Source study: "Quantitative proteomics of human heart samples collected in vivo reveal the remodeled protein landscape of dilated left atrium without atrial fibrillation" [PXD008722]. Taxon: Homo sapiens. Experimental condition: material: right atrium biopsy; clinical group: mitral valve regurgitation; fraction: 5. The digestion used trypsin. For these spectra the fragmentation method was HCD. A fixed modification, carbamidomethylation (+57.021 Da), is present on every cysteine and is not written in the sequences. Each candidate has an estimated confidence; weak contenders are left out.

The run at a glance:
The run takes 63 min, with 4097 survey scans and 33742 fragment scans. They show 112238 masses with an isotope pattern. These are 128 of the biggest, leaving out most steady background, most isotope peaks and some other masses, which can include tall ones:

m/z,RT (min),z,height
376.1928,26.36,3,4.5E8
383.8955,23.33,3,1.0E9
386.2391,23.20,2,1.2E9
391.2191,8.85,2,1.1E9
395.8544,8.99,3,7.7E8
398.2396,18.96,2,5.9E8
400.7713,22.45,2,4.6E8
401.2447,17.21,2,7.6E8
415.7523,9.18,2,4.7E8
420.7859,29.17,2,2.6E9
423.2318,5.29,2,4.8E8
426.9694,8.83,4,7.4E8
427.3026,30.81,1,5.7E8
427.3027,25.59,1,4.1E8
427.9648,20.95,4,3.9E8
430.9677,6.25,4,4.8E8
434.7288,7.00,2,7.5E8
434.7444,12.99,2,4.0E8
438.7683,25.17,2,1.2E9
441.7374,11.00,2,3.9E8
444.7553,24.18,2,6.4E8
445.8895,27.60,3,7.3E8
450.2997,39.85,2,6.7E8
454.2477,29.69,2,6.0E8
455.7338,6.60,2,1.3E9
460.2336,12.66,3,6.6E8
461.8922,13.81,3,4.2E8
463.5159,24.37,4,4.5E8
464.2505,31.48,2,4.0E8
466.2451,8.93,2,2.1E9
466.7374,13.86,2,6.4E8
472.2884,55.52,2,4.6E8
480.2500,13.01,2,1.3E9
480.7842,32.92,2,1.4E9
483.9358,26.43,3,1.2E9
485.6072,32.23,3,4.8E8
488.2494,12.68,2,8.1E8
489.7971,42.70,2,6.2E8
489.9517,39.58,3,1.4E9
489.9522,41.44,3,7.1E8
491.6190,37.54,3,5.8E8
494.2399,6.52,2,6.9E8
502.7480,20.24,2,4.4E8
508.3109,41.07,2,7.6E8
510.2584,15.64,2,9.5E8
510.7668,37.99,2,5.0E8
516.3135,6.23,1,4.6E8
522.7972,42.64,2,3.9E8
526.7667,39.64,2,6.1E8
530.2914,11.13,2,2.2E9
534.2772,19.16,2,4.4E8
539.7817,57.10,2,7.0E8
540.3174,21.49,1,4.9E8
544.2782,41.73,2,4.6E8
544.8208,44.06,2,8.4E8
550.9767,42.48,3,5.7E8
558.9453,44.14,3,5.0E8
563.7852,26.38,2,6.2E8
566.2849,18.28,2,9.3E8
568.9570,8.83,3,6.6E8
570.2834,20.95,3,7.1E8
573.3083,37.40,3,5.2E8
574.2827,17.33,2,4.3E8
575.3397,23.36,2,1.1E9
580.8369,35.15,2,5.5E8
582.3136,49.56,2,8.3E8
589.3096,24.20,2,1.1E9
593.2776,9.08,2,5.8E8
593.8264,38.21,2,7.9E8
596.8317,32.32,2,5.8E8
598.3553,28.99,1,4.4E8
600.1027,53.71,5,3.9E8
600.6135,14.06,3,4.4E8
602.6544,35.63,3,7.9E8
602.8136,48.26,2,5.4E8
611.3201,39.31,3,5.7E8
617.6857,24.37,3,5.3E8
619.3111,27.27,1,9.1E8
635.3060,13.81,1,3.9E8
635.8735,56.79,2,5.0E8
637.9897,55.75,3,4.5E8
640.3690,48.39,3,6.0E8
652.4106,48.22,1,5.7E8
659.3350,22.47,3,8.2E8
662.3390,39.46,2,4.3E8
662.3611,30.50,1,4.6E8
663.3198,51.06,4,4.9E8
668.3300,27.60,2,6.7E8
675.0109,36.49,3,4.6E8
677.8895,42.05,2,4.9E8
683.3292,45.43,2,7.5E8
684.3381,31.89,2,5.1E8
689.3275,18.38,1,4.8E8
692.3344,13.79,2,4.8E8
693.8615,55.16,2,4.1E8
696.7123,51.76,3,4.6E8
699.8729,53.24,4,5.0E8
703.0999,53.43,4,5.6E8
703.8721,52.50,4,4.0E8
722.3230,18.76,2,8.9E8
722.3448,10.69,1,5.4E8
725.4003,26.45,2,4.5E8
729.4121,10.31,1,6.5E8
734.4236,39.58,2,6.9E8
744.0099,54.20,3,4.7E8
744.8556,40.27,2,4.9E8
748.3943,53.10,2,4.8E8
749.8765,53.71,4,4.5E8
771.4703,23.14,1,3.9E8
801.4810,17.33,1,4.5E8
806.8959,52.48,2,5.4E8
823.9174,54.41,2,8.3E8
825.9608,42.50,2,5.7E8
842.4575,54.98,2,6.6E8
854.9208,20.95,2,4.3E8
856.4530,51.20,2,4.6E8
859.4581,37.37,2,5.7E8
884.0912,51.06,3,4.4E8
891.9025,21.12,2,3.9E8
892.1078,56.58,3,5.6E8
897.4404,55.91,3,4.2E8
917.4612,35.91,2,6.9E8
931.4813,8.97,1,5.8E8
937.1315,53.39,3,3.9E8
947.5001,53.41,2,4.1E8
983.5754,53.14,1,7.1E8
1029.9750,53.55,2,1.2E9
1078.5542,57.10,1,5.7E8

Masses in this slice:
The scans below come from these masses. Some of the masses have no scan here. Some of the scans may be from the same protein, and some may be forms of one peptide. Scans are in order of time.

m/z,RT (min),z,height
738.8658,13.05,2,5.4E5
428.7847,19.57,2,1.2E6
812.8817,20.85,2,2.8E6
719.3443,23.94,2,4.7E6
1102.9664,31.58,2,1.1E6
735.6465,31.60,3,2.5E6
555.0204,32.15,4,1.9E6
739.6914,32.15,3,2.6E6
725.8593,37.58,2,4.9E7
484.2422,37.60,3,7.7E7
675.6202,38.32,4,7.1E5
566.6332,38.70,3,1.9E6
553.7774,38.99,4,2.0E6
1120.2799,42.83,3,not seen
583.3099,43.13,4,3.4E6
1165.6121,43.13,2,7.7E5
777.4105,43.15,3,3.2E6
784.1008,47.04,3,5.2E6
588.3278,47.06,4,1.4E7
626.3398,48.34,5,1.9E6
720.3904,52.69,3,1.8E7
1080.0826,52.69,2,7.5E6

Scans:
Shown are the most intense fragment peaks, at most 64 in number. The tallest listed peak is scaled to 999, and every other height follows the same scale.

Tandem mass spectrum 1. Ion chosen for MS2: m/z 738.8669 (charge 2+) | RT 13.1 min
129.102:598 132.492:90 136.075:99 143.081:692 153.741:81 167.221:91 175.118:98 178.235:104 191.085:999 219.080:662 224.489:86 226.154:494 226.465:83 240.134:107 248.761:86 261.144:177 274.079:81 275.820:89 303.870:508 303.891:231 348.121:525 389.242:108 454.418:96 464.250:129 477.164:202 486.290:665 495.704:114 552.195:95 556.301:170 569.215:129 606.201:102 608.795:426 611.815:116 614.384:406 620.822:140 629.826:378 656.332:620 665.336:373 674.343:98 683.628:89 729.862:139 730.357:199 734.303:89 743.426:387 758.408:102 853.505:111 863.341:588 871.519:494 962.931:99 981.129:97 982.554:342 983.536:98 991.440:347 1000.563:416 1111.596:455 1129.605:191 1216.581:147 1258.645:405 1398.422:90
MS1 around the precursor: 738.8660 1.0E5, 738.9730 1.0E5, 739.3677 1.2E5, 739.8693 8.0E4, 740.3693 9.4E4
Annotated peaks: 191.085 [a(2)], 486.290 [y(4)], 219.080 [b(2)], 656.332 [b(11)-H2O^2+], 863.341 [b(7)], 348.121 [b(3)], 226.154 [internal KP], 871.519 [y(7)], 1111.596 [y(9)-H2O], 608.795 [b(10)^2+], 1000.563 [y(8)], 614.384 [y(5)], 1258.645 [y(10)], 743.426 [y(6)], 629.826 [y(10)^2+], 665.336 [b(11)^2+], 991.440 [b(8)], 982.554 [y(8)-H2O], 477.164 [b(4)], 730.357 [p-H2O^2+ isotope], 1129.605 [y(9)], 261.144 [y(2)], 556.301 [y(9)-H2O^2+], 1216.581 [b(10)], 620.822 [y(10)-H2O^2+], 729.862 [p-H2O^2+], 853.505 [y(7)-H2O], 389.242 [y(3)], 606.201 [b(5)], 983.536 [y(8)-NH3], 734.303 [b(6)]
Candidate peptides:
- SMEEEKEKPKLE: near certain, 99%
From: Androgen-induced gene 1 protein (AIG1, Q9NVV5)

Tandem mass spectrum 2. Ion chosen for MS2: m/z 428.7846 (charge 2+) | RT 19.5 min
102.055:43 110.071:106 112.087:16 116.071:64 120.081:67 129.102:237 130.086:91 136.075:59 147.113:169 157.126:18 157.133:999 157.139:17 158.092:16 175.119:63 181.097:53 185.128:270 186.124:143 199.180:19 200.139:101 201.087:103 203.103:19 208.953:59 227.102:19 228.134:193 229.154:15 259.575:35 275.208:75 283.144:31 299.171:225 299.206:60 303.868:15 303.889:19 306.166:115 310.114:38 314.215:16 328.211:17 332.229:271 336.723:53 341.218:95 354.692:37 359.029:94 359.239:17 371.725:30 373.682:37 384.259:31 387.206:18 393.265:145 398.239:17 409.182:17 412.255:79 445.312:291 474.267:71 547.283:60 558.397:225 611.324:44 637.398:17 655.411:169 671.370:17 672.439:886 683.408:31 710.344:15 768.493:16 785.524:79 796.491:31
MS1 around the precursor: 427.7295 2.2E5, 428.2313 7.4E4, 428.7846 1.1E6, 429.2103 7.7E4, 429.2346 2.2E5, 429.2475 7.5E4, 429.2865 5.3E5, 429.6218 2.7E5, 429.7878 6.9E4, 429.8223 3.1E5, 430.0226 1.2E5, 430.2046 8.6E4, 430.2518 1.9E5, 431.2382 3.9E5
Annotated peaks: 157.133 [a(2)], 672.439 [y(6)], 445.312 [y(4)], 332.229 [y(3)], 185.128 [b(2)], 129.102 [y(1)-H2O], 558.397 [y(5)], 299.171 [b(3)], 228.134 [internal LN], 147.113 [y(1)], 655.411 [y(6)-NH3], 393.265 [y(7)^2+], 186.124 [internal GK], 200.139 [internal LN-CO], 341.218 [internal LNL], 130.086 [y(1)-NH3], 412.255 [b(4)], 785.524 [y(7)], 275.208 [y(2)], 299.206 [internal IGK], 336.723 [y(6)^2+], 384.259 [a(4)], 398.239 [internal NLIG], 328.211 [y(6)-NH3^2+], 314.215 [y(3)-H2O], 768.493 [y(7)-NH3]
Candidate peptides:
- ALNLIGKK: near certain, 99%
From: A-kinase anchor protein 1, mitochondrial (AKAP1, Q92667)

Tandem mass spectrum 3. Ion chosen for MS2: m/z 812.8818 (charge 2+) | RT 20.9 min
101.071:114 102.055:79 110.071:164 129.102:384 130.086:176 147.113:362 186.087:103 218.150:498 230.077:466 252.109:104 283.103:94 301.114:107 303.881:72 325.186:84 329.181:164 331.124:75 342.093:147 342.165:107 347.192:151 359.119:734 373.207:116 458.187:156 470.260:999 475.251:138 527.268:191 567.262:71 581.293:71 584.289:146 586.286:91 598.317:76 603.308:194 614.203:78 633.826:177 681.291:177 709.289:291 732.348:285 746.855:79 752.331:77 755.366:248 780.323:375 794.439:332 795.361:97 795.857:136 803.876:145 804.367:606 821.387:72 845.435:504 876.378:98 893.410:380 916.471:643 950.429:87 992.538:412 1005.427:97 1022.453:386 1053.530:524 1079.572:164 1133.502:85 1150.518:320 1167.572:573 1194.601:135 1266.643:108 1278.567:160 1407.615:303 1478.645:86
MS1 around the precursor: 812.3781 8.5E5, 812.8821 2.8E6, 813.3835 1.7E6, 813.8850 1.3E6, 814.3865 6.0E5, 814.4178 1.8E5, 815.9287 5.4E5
Annotated peaks: 359.119 [b(3)], 916.471 [y(8)], 804.367 [p-NH3^2+], 1167.572 [y(10)], 1053.530 [y(9)], 845.435 [y(7)], 218.150 [y(2)], 230.077 [b(2)], 1022.453 [b(9)], 129.102 [y(1)-H2O], 893.410 [b(8)], 780.323 [b(7)], 147.113 [y(1)], 1150.518 [b(10)], 1407.615 [b(12)], 709.289 [b(6)], 732.348 [y(6)], 755.366 [y(13)^2+], 603.308 [y(5)], 527.268 [y(9)^2+], 681.291 [a(6)], 633.826 [y(11)^2+], 130.086 [y(1)-NH3], 110.071 [immonium H], 329.181 [y(3)-H2O], 1278.567 [b(11)], 458.187 [b(4)], 347.192 [y(3)], 342.093 [b(3)-NH3], 584.289 [y(10)^2+], 803.876 [p-H2O^2+], 475.251 [y(4)], 101.071 [immonium Q], 1266.643 [y(11)], 252.109 [internal NH], 876.378 [b(8)-NH3], 1005.427 [b(9)-NH3], 586.286 [y(5)-NH3], 1478.645 [b(13)], 102.055 [immonium E], 746.855 [y(13)-NH3^2+], 752.331 [a(7)], 331.124 [a(3)]
Candidate peptides:
- DNEVNHALEQQEAK: near certain, 99%
From: Myopalladin (MYPN, Q86TC9)

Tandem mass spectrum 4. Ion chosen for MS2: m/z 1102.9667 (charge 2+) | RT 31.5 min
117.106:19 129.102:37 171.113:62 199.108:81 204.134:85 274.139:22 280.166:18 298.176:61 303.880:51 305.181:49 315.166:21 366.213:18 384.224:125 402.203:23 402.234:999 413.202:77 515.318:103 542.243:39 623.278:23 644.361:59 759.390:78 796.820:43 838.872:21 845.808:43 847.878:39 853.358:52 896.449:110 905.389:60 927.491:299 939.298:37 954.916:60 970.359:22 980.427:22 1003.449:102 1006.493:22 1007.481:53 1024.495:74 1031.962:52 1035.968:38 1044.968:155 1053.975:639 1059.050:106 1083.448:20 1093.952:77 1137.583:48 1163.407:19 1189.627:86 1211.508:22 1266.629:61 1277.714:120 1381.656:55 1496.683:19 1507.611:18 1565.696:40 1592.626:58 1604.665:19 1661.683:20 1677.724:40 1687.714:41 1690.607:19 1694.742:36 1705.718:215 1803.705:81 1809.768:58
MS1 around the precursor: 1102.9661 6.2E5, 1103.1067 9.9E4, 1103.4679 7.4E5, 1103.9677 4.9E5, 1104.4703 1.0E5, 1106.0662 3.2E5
Annotated peaks: 402.234 [y(4)], 1053.975 [p-H3PO4^2+], 1705.718 [b(15)-H3PO4], 384.224 [y(4)-H2O], 896.449 [y(8)], 515.318 [y(5)], 1003.449 [y(18)-H3PO4^2+], 204.134 [y(2)], 199.108 [b(2)], 1803.705 [b(15)], 759.390 [y(7)], 413.202 [b(4)], 1093.952 [p-H2O^2+], 1024.495 [y(9)], 171.113 [a(2)], 298.176 [b(3)], 1266.629 [y(11)], 905.389 [y(16)-H3PO4^2+], 954.916 [y(17)-H3PO4^2+], 644.361 [y(6)], 1592.626 [b(14)-H3PO4], 1809.768 [y(16)-H3PO4], 1381.656 [y(12)], 1007.481 [y(9)-NH3], 853.358 [b(15)-H3PO4^2+], 305.181 [y(3)], 1137.583 [y(10)], 845.808 [b(14)^2+], 796.820 [b(14)-H3PO4^2+], 1565.696 [y(14)-H3PO4], 542.243 [b(5)], 847.878 [y(15)-H3PO4^2+], 129.102 [y(1)-H2O], 939.298 [b(8)], 1694.742 [y(15)-H3PO4], 1211.508 [b(11)-H3PO4], 1006.493 [y(9)-H2O], 970.359 [b(9)-H3PO4], 1083.448 [b(10)-H3PO4], 1496.683 [y(13)], 1690.607 [b(14)], 1163.407 [b(10)-H2O], 280.166 [b(3)-H2O]
Candidate peptides:
- TPVDES[Phospho]DDEIQHDEIPTGK: near certain, 99%
From: Myopalladin (MYPN, Q86TC9)

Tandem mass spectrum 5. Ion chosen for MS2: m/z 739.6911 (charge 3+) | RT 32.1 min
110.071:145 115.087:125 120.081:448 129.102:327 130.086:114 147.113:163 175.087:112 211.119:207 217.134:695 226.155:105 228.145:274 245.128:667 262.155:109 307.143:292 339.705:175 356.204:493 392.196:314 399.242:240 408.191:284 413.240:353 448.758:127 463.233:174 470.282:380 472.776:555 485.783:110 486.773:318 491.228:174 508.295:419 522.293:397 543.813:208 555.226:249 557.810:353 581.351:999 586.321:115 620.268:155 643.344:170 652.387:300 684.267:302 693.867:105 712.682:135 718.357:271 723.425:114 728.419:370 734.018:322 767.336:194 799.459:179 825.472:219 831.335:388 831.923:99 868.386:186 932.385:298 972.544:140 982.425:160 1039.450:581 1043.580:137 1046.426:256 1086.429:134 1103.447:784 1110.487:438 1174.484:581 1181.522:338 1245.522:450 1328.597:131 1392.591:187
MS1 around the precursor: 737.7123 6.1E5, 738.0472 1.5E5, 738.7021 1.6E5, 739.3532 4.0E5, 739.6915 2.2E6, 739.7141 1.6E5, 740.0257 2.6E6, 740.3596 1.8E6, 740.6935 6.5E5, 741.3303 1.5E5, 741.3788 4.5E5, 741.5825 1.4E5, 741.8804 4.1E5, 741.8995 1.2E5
Annotated peaks: 581.351 [b(5)], 1103.447 [y(9)], 217.134 [internal PF-CO], 245.128 [internal PF], 1039.450 [y(9)-CH4SO], 1174.484 [y(10)], 356.204 [b(3)], 1245.522 [y(11)], 120.081 [immonium F], 1110.487 [y(10)-CH4SO], 522.293 [b(9)^2+], 831.335 [y(6)], 557.810 [b(10)^2+], 413.240 [b(7)^2+], 1181.522 [y(11)-CH4SO], 129.102 [y(1)-H2O], 734.018 [p-NH3^3+], 486.773 [b(8)^2+], 392.196 [internal PFF], 684.267 [y(5)], 932.385 [y(7)], 307.143 [y(2)], 408.191 [y(3)], 228.145 [b(2)], 718.357 [p-CH4SO^3+], 1046.426 [y(8)], 555.226 [y(4)], 825.472 [b(7)], 211.119 [b(2)-NH3], 767.336 [y(6)-CH4SO], 1392.591 [y(12)], 868.386 [y(7)-CH4SO], 339.705 [b(6)^2+], 463.233 [internal PFFA], 491.228 [y(4)-CH4SO], 643.344 [b(12)^2+], 147.113 [y(1)], 982.425 [y(8)-CH4SO], 620.268 [y(5)-CH4SO], 972.544 [b(8)], 1043.580 [b(9)], 1086.429 [y(9)-NH3], 1328.597 [y(12)-CH4SO], 586.321 [b(11)^2+], 130.086 [y(1)-NH3], 226.155 [internal PK], 693.867 [b(13)^2+], 831.923 [b(15)^2+]
Candidate peptides:
- ARQPKPFFAAGNTFEM[Oxidation]TCK: near certain, 99%
From: Prostaglandin F2 receptor negative regulator (PTGFRN, Q9P2B2)

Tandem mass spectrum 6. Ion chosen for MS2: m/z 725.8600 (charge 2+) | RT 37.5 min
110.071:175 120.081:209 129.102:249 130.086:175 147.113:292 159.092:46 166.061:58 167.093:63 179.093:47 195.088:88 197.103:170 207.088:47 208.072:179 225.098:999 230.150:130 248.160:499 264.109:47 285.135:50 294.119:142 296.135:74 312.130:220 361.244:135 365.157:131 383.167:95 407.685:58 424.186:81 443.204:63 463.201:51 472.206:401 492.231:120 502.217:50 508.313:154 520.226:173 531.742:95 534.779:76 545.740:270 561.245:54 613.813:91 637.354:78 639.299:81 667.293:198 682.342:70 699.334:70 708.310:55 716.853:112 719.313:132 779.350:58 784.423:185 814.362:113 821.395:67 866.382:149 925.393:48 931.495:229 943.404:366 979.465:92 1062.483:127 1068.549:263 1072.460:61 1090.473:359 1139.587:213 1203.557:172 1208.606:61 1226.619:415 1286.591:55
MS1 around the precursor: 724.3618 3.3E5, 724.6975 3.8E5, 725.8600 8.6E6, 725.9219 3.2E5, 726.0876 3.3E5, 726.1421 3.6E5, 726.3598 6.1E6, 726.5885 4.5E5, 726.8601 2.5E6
Annotated peaks: 225.098 [b(2)], 248.160 [y(2)], 1226.619 [y(10)], 472.206 [b(8)^2+], 943.404 [b(8)], 1090.473 [b(9)], 147.113 [y(1)], 545.740 [b(9)^2+], 1068.549 [y(8)], 129.102 [y(1)-H2O], 931.495 [y(7)], 312.130 [b(3)], 1139.587 [y(9)], 120.081 [immonium F], 667.293 [b(6)], 784.423 [y(6)], 130.086 [y(1)-NH3], 110.071 [immonium H], 520.226 [b(5)], 1203.557 [b(10)], 197.103 [a(2)], 508.313 [y(4)], 294.119 [b(3)-H2O], 361.244 [y(3)], 365.157 [b(4)-H2O], 230.150 [y(2)-H2O], 1062.483 [a(9)], 492.231 [a(5)], 814.362 [b(7)], 716.853 [p-H2O^2+], 383.167 [b(4)], 613.813 [y(10)^2+], 639.299 [a(6)], 424.186 [internal FFE], 637.354 [y(5)], 534.779 [y(8)^2+], 296.135 [internal HSA], 682.342 [y(11)^2+], 443.204 [internal SAHF], 1072.460 [b(9)-H2O], 1208.606 [y(10)-H2O], 407.685 [b(7)^2+], 1286.591 [b(11)-H2O], 561.245 [internal HFFE], 463.201 [b(8)-H2O^2+], 502.217 [b(5)-H2O], 285.135 [internal HF], 925.393 [b(8)-H2O], 207.088 [b(2)-H2O]
Candidate peptides:
- SHSAHFFEFLTK: near certain, 99%
From: D-dopachrome decarboxylase (DDT, P30046) (or a close relative)

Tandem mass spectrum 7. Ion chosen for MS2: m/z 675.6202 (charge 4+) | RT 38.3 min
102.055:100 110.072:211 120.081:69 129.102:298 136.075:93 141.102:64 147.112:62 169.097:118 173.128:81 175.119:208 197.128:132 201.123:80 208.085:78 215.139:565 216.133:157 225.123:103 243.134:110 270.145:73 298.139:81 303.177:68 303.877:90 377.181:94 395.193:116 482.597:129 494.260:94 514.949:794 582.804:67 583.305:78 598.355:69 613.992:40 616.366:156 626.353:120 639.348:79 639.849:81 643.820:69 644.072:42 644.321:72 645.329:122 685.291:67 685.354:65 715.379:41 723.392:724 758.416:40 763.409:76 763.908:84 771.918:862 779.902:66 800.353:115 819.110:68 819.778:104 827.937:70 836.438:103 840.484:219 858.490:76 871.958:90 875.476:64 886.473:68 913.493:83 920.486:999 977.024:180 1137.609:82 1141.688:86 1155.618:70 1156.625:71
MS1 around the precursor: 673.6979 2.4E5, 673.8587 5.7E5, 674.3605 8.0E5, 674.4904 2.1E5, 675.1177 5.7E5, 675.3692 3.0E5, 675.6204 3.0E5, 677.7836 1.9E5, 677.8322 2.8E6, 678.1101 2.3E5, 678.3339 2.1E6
Annotated peaks: 920.486 [y(16)^2+], 771.918 [y(13)^2+], 514.949 [y(13)^3+], 723.392 [y(12)^2+], 215.139 [a(2)], 840.484 [b(8)-H2O], 110.072 [immonium H], 175.119 [y(1)], 977.024 [y(17)^2+], 216.133 [internal SK], 482.597 [y(12)^3+], 169.097 [internal PA], 395.193 [internal PAEP], 243.134 [b(2)], 836.438 [y(14)^2+], 225.123 [b(2)-H2O], 102.055 [a(1)], 871.958 [y(15)^2+], 763.908 [y(13)-NH3^2+ isotope], 1137.609 [b(11)-H2O], 639.849 [y(10)^2+ isotope], 173.128 [internal LS-CO], 298.139 [internal PAE], 201.123 [internal LS], 639.348 [y(10)^2+], 583.305 [y(9)^2+ isotope], 858.490 [b(8)], 763.409 [y(13)-NH3^2+], 1156.625 [b(11) isotope], 1155.618 [b(11)], 819.110 [y(22)^3+], 582.804 [y(9)^2+], 685.354 [y(5)], 141.102 [internal PA-CO], 613.992 [y(16)^3+], 758.416 [b(15)-H2O^2+]
Candidate peptides:
- ELSTVSKLPAEPPALLQTHPPCRR with an M+2 precursor: very likely, 90%
From: A-kinase anchor protein 1, mitochondrial (AKAP1, Q92667)

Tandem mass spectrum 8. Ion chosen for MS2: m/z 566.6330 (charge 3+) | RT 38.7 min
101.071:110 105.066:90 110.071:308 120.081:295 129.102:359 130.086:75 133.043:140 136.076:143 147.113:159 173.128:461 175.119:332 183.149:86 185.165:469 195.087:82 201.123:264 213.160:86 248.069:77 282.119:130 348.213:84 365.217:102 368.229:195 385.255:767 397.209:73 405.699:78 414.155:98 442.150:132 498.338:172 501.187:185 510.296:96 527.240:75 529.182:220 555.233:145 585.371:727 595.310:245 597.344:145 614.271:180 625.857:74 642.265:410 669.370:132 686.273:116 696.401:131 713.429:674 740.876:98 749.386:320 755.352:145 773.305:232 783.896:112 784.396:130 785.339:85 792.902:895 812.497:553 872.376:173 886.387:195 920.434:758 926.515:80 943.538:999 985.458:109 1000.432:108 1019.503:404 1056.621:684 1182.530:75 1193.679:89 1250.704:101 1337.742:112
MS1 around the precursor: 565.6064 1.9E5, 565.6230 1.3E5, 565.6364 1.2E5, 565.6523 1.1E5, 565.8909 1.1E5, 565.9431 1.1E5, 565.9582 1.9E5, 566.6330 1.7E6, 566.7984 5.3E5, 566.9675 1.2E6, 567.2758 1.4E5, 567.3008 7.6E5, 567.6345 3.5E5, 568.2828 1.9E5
Annotated peaks: 943.538 [y(8)], 792.902 [y(14)^2+], 385.255 [y(3)], 585.371 [y(5)], 1056.621 [y(9)], 713.429 [y(6)], 812.497 [y(7)], 173.128 [a(2)], 642.265 [b(6)], 175.119 [y(1)], 749.386 [y(13)^2+], 110.071 [immonium H], 201.123 [b(2)], 886.387 [b(8)], 368.229 [y(3)-NH3], 614.271 [a(6)], 498.338 [y(4)], 597.344 [y(10)^2+], 755.352 [b(7)], 133.043 [immonium C(cam)], 442.150 [internal CSGH], 669.370 [y(12)^2+], 696.401 [y(6)-NH3], 282.119 [internal SGH], 784.396 [y(14)-H2O^2+ isotope], 783.896 [y(14)-H2O^2+], 1337.742 [y(12)], 101.071 [immonium Q], 985.458 [b(9)], 1250.704 [y(11)], 740.876 [y(13)-NH3^2+], 1193.679 [y(10)], 348.213 [y(6)-H2O^2+], 195.087 [internal GH], 926.515 [y(8)-NH3], 248.069 [internal SC], 1182.530 [b(11)-H2O], 625.857 [y(11)^2+]
Candidate peptides:
- ISCSGHLMVQSLPIR: near certain, 99%
From: Myopalladin (MYPN, Q86TC9)

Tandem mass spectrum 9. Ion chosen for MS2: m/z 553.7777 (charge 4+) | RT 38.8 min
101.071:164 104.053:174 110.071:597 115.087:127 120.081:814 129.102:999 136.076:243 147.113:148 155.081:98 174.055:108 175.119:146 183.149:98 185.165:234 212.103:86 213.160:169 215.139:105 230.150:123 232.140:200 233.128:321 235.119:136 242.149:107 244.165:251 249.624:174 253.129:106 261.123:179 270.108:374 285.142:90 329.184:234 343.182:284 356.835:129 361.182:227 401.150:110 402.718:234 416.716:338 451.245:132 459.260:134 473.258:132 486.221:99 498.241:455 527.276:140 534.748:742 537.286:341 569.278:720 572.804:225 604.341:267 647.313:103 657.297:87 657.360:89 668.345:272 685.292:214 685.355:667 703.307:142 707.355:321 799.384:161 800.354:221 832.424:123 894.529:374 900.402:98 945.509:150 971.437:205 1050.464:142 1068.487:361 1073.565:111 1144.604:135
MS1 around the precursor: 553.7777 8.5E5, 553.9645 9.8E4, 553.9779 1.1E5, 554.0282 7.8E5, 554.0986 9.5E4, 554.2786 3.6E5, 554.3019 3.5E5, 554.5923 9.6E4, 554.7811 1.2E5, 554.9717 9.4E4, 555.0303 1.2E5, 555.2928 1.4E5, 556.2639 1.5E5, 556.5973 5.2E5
Annotated peaks: 120.081 [immonium F], 534.748 [y(10)^2+], 569.278 [y(5)], 685.355 [b(5)], 110.071 [immonium H], 498.241 [y(4)], 270.108 [internal PGD], 1068.487 [y(10)], 537.286 [b(8)^2+], 416.716 [b(6)^2+], 707.355 [b(12)^2+], 343.182 [b(5)^2+], 668.345 [y(6)], 361.182 [y(3)], 572.804 [b(9)^2+], 971.437 [y(9)], 232.140 [y(2)], 249.624 [y(4)^2+], 104.053 [immonium M], 101.071 [immonium Q], 799.384 [y(7)], 945.509 [b(7)], 175.119 [y(1)], 235.119 [internal PH], 1144.604 [b(9)], 451.245 [b(3)], 473.258 [b(7)^2+], 356.835 [y(10)^3+], 832.424 [b(6)], 1073.565 [b(8)], 401.150 [internal PGDM], 242.149 [internal LQ], 486.221 [y(9)^2+], 155.081 [internal PG], 285.142 [y(5)^2+], 657.360 [a(5)]
Candidate peptides:
- FFRPHFLQAPGDMVAHEGR: near certain, 99%
From: Myopalladin (MYPN, Q86TC9)

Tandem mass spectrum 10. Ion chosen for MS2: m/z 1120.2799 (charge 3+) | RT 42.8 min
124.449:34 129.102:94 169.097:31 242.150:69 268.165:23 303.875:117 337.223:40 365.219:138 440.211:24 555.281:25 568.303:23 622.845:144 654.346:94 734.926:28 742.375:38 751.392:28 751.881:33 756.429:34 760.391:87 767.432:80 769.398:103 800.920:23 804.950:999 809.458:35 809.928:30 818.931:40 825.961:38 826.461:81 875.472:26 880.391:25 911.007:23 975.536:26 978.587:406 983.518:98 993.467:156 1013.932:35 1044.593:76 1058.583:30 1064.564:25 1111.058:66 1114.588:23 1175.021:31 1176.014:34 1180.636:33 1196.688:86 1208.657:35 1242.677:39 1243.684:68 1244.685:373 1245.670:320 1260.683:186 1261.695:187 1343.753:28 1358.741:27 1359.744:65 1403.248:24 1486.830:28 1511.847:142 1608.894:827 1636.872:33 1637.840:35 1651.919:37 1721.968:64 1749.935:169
Annotated peaks: 804.950 [y(15)^2+], 1608.894 [y(15)], 1244.685 [y(11)], 1749.935 [b(17)], 622.845 [y(11)^2+], 1511.847 [y(14)], 365.219 [internal PPAV], 769.398 [b(15)^2+], 983.518 [b(9)], 760.391 [b(15)-H2O^2+], 242.150 [b(2)], 1721.968 [y(16)], 818.931 [b(16)^2+], 809.458 [b(7)], 756.429 [y(14)^2+], 1636.872 [b(16)], 169.097 [internal PA], 809.928 [b(16)-H2O^2+], 1343.753 [y(12)], 875.472 [b(17)^2+], 555.281 [internal PPTTSA], 440.211 [internal PNEV], 268.165 [internal PAV]
Candidate peptides:
- IQKPNEVSSPPTTSAVIPPAVPQAQHLVAQPR with an M+1 precursor: very likely, 90%
From: Myopalladin (MYPN, Q86TC9)

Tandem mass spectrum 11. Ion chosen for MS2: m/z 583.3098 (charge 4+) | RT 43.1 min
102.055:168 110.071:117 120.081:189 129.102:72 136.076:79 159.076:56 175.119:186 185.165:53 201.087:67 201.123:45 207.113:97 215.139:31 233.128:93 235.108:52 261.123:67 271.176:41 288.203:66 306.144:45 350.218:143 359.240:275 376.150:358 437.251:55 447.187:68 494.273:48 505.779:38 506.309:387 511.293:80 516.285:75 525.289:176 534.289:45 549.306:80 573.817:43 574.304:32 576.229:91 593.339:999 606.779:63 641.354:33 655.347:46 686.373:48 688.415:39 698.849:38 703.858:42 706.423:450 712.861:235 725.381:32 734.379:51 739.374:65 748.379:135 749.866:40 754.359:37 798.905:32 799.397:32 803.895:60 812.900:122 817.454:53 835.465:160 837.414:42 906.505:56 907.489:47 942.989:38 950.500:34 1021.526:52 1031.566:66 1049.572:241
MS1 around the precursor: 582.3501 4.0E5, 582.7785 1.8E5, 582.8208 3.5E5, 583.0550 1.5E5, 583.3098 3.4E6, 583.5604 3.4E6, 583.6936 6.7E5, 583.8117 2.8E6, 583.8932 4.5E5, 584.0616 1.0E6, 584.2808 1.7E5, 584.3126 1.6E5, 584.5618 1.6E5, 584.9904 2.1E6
Annotated peaks: 593.339 [y(5)], 706.423 [y(6)], 506.309 [y(4)], 376.150 [internal PYD], 359.240 [y(3)], 1049.572 [b(11)], 712.861 [b(14)^2+], 120.081 [immonium F], 175.119 [y(1)], 525.289 [b(11)^2+], 102.055 [immonium E], 835.465 [y(7)], 350.218 [b(3)], 748.379 [b(15)^2+], 812.900 [b(16)^2+], 110.071 [immonium H], 207.113 [internal SF-CO], 233.128 [internal PY-CO], 576.229 [internal PYDAE], 136.076 [immonium Y], 516.285 [b(11)-H2O^2+], 447.187 [internal PYDA], 201.087 [internal AE], 261.123 [internal PY], 288.203 [y(2)], 1031.566 [b(11)-H2O], 739.374 [b(15)-H2O^2+], 803.895 [b(16)-H2O^2+], 906.505 [y(8)], 437.251 [b(4)], 817.454 [y(7)-H2O], 185.165 [a(2)], 1021.526 [y(9)], 235.108 [internal SF], 734.379 [y(13)^2+], 494.273 [b(5)], 655.347 [b(13)^2+], 306.144 [internal SFA], 201.123 [internal LS], 573.817 [b(12)^2+], 703.858 [b(14)-H2O^2+], 271.176 [y(2)-NH3], 688.415 [y(6)-H2O], 950.500 [b(10)]
Candidate peptides:
- LVHSGPSKGSVPYDAELSFALR: near certain, 99%
From: Alpha-1-syntrophin (SNTA1, Q13424)

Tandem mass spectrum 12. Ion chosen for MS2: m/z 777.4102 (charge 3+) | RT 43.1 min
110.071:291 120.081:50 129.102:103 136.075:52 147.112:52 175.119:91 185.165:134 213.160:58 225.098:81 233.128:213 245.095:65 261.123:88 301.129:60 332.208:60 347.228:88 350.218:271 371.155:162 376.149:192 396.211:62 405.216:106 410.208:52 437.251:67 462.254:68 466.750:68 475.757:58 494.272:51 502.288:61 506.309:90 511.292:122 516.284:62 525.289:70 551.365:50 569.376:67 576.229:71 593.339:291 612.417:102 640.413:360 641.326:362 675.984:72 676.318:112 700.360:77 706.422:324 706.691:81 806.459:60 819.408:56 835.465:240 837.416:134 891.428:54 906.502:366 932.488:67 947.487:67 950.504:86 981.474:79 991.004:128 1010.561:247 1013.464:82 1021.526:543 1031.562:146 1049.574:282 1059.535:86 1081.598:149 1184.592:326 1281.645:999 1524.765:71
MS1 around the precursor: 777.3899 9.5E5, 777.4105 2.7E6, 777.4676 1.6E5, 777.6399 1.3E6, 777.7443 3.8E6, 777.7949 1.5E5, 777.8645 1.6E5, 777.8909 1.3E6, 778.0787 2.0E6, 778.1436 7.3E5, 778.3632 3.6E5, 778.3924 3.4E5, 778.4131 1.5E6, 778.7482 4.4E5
The same neutral mass as scan 11, in a different charge state and at about the same time. Shared peaks include scan 11's b(11)^2+, y(1), y(4), y(5), y(6), y(7), y(8) and y(9).
Annotated peaks: 1281.645 [y(11)], 1021.526 [y(9)], 906.502 [y(8)], 641.326 [y(11)^2+], 1184.592 [y(10)], 706.422 [y(6)], 110.071 [immonium H], 593.339 [y(5)], 1049.574 [b(11)], 350.218 [b(3)], 835.465 [y(7)], 233.128 [internal PY-CO], 376.149 [internal PYD], 1031.562 [b(11)-H2O], 185.165 [a(2)], 991.004 [y(19)^2+], 175.119 [y(1)], 506.309 [y(4)], 261.123 [internal PY], 950.504 [b(10)], 1059.535 [y(20)^2+], 225.098 [internal HS], 706.691 [y(20)^3+], 576.229 [internal PYDAE], 1524.765 [y(14)], 525.289 [b(11)^2+], 466.750 [b(10)-H2O^2+], 437.251 [b(4)], 947.487 [y(18)^2+], 932.488 [b(10)-H2O], 516.284 [b(11)-H2O^2+], 332.208 [b(3)-H2O], 475.757 [b(10)^2+], 213.160 [b(2)], 136.075 [immonium Y], 494.272 [b(5)], 120.081 [immonium F]
Candidate peptides:
- LVHSGPSKGSVPYDAELSFALR: near certain, 99%
From: Alpha-1-syntrophin (SNTA1, Q13424)

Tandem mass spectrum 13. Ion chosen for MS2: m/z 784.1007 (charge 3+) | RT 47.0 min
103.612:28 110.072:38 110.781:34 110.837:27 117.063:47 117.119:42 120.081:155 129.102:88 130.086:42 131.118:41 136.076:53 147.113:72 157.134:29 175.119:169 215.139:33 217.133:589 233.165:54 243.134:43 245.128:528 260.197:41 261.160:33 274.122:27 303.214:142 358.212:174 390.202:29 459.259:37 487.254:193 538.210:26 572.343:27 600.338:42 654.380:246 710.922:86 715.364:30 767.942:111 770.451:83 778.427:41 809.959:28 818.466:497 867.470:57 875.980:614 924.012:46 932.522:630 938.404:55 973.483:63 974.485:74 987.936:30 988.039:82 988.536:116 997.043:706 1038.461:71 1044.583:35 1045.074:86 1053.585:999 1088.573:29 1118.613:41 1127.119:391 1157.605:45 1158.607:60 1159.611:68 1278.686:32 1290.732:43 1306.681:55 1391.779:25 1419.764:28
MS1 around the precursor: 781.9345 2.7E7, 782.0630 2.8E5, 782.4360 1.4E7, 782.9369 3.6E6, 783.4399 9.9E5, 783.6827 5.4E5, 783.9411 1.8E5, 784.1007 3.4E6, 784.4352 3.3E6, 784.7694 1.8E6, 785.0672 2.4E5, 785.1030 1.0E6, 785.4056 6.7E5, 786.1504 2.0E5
Annotated peaks: 1053.585 [y(19)^2+], 997.043 [y(18)^2+], 932.522 [y(17)^2+], 875.980 [y(16)^2+], 217.133 [a(2)], 245.128 [b(2)], 818.466 [y(15)^2+], 1127.119 [y(20)^2+], 654.380 [y(12)^2+], 487.254 [b(4)], 358.212 [b(3)], 175.119 [y(1)], 120.081 [immonium F], 303.214 [y(2)], 988.536 [y(18)-NH3^2+], 767.942 [y(14)^2+], 710.922 [y(13)^2+], 1045.074 [y(19)-NH3^2+], 770.451 [y(7)], 988.039 [y(18)-H2O^2+], 867.470 [y(16)-NH3^2+], 233.165 [internal FL-CO], 924.012 [y(17)-NH3^2+], 243.134 [internal LE], 1290.732 [y(12)-NH3], 600.338 [b(5)], 778.427 [p-NH3^3+], 1118.613 [y(20)-NH3^2+], 459.259 [a(4)], 1044.583 [y(19)-H2O^2+], 215.139 [internal LE-CO], 261.160 [internal FL], 715.364 [b(6)], 390.202 [internal FLE], 809.959 [y(15)-NH3^2+], 572.343 [a(5)]
Candidate peptides:
- PFLELDTNLPANRVPAGLEKR: near certain, 99%
From: D-dopachrome decarboxylase (DDT, P30046) (or a close relative)

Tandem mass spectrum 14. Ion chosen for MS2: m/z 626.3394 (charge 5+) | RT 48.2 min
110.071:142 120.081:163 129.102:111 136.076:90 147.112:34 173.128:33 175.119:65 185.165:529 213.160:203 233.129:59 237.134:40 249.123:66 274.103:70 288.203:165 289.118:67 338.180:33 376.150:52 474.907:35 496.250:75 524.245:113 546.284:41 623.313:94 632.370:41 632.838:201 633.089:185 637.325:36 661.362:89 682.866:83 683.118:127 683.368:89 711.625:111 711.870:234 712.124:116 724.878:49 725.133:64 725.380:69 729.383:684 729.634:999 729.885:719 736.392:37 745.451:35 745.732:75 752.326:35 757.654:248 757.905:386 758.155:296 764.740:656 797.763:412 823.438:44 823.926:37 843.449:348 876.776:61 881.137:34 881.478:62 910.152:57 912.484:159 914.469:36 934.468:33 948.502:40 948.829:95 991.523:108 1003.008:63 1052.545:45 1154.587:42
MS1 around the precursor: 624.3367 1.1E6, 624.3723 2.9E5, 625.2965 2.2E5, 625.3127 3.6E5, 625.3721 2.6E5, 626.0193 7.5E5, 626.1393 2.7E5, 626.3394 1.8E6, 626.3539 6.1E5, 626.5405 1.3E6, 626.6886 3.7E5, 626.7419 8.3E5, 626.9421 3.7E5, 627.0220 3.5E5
Annotated peaks: 764.740 [y(21)^3+], 185.165 [a(2)], 797.763 [y(22)^3+], 757.905 [y(13)-H2O^2+], 843.449 [y(23)^3+], 213.160 [b(2)], 288.203 [y(2)], 120.081 [immonium F], 912.484 [y(16)^2+], 110.071 [immonium H], 948.829 [y(26)^3+ isotope], 661.362 [y(5)], 745.732 [y(20)^3+], 274.103 [internal ADS], 175.119 [y(1)], 881.478 [y(24)^3+ isotope], 910.152 [y(25)^3+], 948.502 [y(26)^3+], 736.392 [b(7)], 881.137 [y(24)^3+], 338.180 [internal SLH]
Candidate peptides:
- VLADSLHVGPSARPPPSLSLREGEPFELR with an M+1 precursor: very likely, 90%
From: Prostaglandin F2 receptor negative regulator (PTGFRN, Q9P2B2)

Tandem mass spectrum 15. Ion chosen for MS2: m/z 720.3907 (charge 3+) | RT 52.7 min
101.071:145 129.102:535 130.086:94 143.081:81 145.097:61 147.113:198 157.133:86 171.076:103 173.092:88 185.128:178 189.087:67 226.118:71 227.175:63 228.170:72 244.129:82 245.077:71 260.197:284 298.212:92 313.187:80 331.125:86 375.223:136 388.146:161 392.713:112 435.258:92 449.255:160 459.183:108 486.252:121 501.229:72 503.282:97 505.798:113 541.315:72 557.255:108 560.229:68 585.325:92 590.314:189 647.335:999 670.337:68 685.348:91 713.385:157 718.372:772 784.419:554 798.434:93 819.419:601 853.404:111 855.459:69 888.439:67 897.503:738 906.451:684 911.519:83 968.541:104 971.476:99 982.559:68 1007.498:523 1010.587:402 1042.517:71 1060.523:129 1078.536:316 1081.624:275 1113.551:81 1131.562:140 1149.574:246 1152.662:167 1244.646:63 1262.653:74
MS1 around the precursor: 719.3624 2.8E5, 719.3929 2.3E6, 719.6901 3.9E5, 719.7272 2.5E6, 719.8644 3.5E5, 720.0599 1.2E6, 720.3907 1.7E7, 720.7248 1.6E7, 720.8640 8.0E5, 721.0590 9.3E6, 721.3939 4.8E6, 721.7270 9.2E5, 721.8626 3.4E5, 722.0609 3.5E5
Annotated peaks: 647.335 [y(6)], 718.372 [y(7)], 897.503 [b(8)], 906.451 [y(9)], 819.419 [y(8)], 784.419 [b(7)], 129.102 [y(1)-H2O], 1007.498 [y(10)], 1010.587 [b(9)], 1078.536 [y(11)], 260.197 [y(2)], 1081.624 [b(10)], 1149.574 [y(12)], 147.113 [y(1)], 590.314 [y(5)], 185.128 [internal AL], 1152.662 [b(11)], 388.146 [internal GSQD], 449.255 [b(8)^2+], 713.385 [b(6)], 101.071 [immonium Q], 1131.562 [y(12)-H2O], 375.223 [y(3)], 1060.523 [y(11)-H2O], 486.252 [y(4)-NH3], 505.798 [b(9)^2+], 392.713 [b(7)^2+], 171.076 [internal TS-H2O], 503.282 [y(4)], 130.086 [y(1)-NH3], 298.212 [internal ALL], 585.325 [b(5)], 173.092 [internal AT], 157.133 [internal AL-CO], 331.125 [internal SQD], 244.129 [internal KD], 143.081 [internal AA], 313.187 [internal LQA], 1262.653 [y(13)], 541.315 [b(10)^2+], 228.170 [b(2)], 245.077 [internal DE], 189.087 [internal TS], 888.439 [y(9)-H2O], 227.175 [internal LL], 1244.646 [y(13)-H2O], 145.097 [internal AT-CO]
Candidate peptides:
- VKDELQALLAATSTAGSQDIK: near certain, 99%
From: Alpha-1-syntrophin (SNTA1, Q13424)

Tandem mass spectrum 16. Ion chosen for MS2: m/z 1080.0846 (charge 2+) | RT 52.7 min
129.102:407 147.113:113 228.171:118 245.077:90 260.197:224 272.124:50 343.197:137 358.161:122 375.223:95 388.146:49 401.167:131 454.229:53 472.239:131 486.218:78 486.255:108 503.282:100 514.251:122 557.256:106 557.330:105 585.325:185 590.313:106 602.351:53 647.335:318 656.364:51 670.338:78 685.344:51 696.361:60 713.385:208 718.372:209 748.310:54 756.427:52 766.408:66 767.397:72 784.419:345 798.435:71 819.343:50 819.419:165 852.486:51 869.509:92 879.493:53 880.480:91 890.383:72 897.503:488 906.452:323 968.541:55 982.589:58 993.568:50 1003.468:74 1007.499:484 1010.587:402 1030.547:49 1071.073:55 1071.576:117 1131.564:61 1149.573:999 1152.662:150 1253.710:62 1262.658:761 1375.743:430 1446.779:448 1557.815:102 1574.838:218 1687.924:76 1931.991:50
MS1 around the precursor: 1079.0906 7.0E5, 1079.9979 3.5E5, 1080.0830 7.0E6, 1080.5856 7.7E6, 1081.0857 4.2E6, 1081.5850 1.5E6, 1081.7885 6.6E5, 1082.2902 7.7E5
The same neutral mass as scan 15, at another charge and at about the same time. The peaks in common include scan 15's y(5), y(6), y(7), y(8), y(9), y(10), y(12) and y(13).
Annotated peaks: 1149.573 [y(12)], 1262.658 [y(13)], 897.503 [b(8)], 1007.499 [y(10)], 1446.779 [y(15)], 1375.743 [y(14)], 129.102 [y(1)-H2O], 1010.587 [b(9)], 784.419 [b(7)], 906.452 [y(9)], 647.335 [y(6)], 260.197 [y(2)], 1574.838 [y(16)], 718.372 [y(7)], 713.385 [b(6)], 585.325 [b(5)], 819.419 [y(8)], 1152.662 [b(11)], 343.197 [b(3)], 472.239 [b(4)], 358.161 [internal DEL], 228.171 [b(2)], 1071.576 [p-NH3^2+], 147.113 [y(1)], 486.255 [y(4)-NH3], 590.313 [y(5)], 557.330 [a(5)], 1557.815 [y(16)-NH3], 503.282 [y(4)], 375.223 [y(3)], 869.509 [a(8)], 880.480 [b(8)-NH3], 245.077 [internal DE], 486.218 [internal DELQ], 1687.924 [y(17)], 767.397 [b(7)-NH3], 766.408 [b(7)-H2O], 1253.710 [b(12)], 1131.564 [y(12)-H2O], 696.361 [b(6)-NH3], 982.589 [a(9)], 1071.073 [p-H2O^2+], 879.493 [b(8)-H2O], 454.229 [b(4)-H2O], 756.427 [a(7)], 1931.991 [y(19)], 993.568 [b(9)-NH3], 1030.547 [y(20)^2+], 388.146 [internal GSQD]
Candidate peptides:
- VKDELQALLAATSTAGSQDIK: near certain, 99%
From: Alpha-1-syntrophin (SNTA1, Q13424)

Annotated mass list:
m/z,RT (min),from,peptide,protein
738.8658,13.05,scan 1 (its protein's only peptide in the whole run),SMEEEKEKPKLE,AIG1 (rests on one peptide)
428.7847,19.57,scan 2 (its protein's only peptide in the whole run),ALNLIGKK,AKAP1 (rests on one peptide)
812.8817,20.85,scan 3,DNEVNHALEQQEAK,MYPN
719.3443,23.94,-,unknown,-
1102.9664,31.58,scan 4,TPVDES[Phospho]DDEIQHDEIPTGK,MYPN
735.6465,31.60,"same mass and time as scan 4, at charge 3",TPVDES[Phospho]DDEIQHDEIPTGK,MYPN
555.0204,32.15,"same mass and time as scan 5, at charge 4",ARQPKPFFAAGNTFEM[Oxidation]TCK,PTGFRN
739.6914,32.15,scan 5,ARQPKPFFAAGNTFEM[Oxidation]TCK,PTGFRN
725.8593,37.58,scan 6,SHSAHFFEFLTK,DDT (or a close relative)
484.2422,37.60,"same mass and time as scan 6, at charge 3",SHSAHFFEFLTK,DDT (or a close relative)
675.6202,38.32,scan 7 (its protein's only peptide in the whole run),ELSTVSKLPAEPPALLQTHPPCRR with an M+2 precursor,AKAP1 (rests on one peptide)
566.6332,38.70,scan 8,ISCSGHLMVQSLPIR,MYPN
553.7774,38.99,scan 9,FFRPHFLQAPGDMVAHEGR,MYPN
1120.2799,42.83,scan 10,IQKPNEVSSPPTTSAVIPPAVPQAQHLVAQPR with an M+1 precursor,MYPN
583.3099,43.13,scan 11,LVHSGPSKGSVPYDAELSFALR,SNTA1
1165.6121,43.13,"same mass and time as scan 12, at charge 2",LVHSGPSKGSVPYDAELSFALR,SNTA1
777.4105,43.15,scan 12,LVHSGPSKGSVPYDAELSFALR,SNTA1
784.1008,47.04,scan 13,PFLELDTNLPANRVPAGLEKR,DDT (or a close relative)
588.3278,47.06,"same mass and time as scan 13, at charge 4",PFLELDTNLPANRVPAGLEKR,DDT (or a close relative)
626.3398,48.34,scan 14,VLADSLHVGPSARPPPSLSLREGEPFELR with an M+1 precursor,PTGFRN
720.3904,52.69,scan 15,VKDELQALLAATSTAGSQDIK,SNTA1
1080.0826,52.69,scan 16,VKDELQALLAATSTAGSQDIK,SNTA1

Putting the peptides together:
- Scans 2 and 7: 2 peptides of A-kinase anchor protein 1, mitochondrial (AKAP1, Q92667). These scans cover residues 81-104 and 667-674 of its 903 residues.
- Scans 3, 4, 8, 9 and 10: 5 peptides of Myopalladin (MYPN, Q86TC9). These scans cover residues 221-234, 378-409, 923-941, 1028-1042 and 1070-1088 of its 1320 residues.
- Scans 5 and 14: 2 peptides of Prostaglandin F2 receptor negative regulator (PTGFRN, Q9P2B2). These scans cover residues 140-168 and 554-572 of its 879 residues.
- Scans 6 and 13: 2 peptides of D-dopachrome decarboxylase (DDT, P30046). These scans cover residues 2-22 and 76-87 of its 118 residues. Each could also come from a close relative.
- Scans 11, 12, 15 and 16: 2 peptides of Alpha-1-syntrophin (SNTA1, Q13424). These scans cover residues 275-295 and 348-369 of its 505 residues.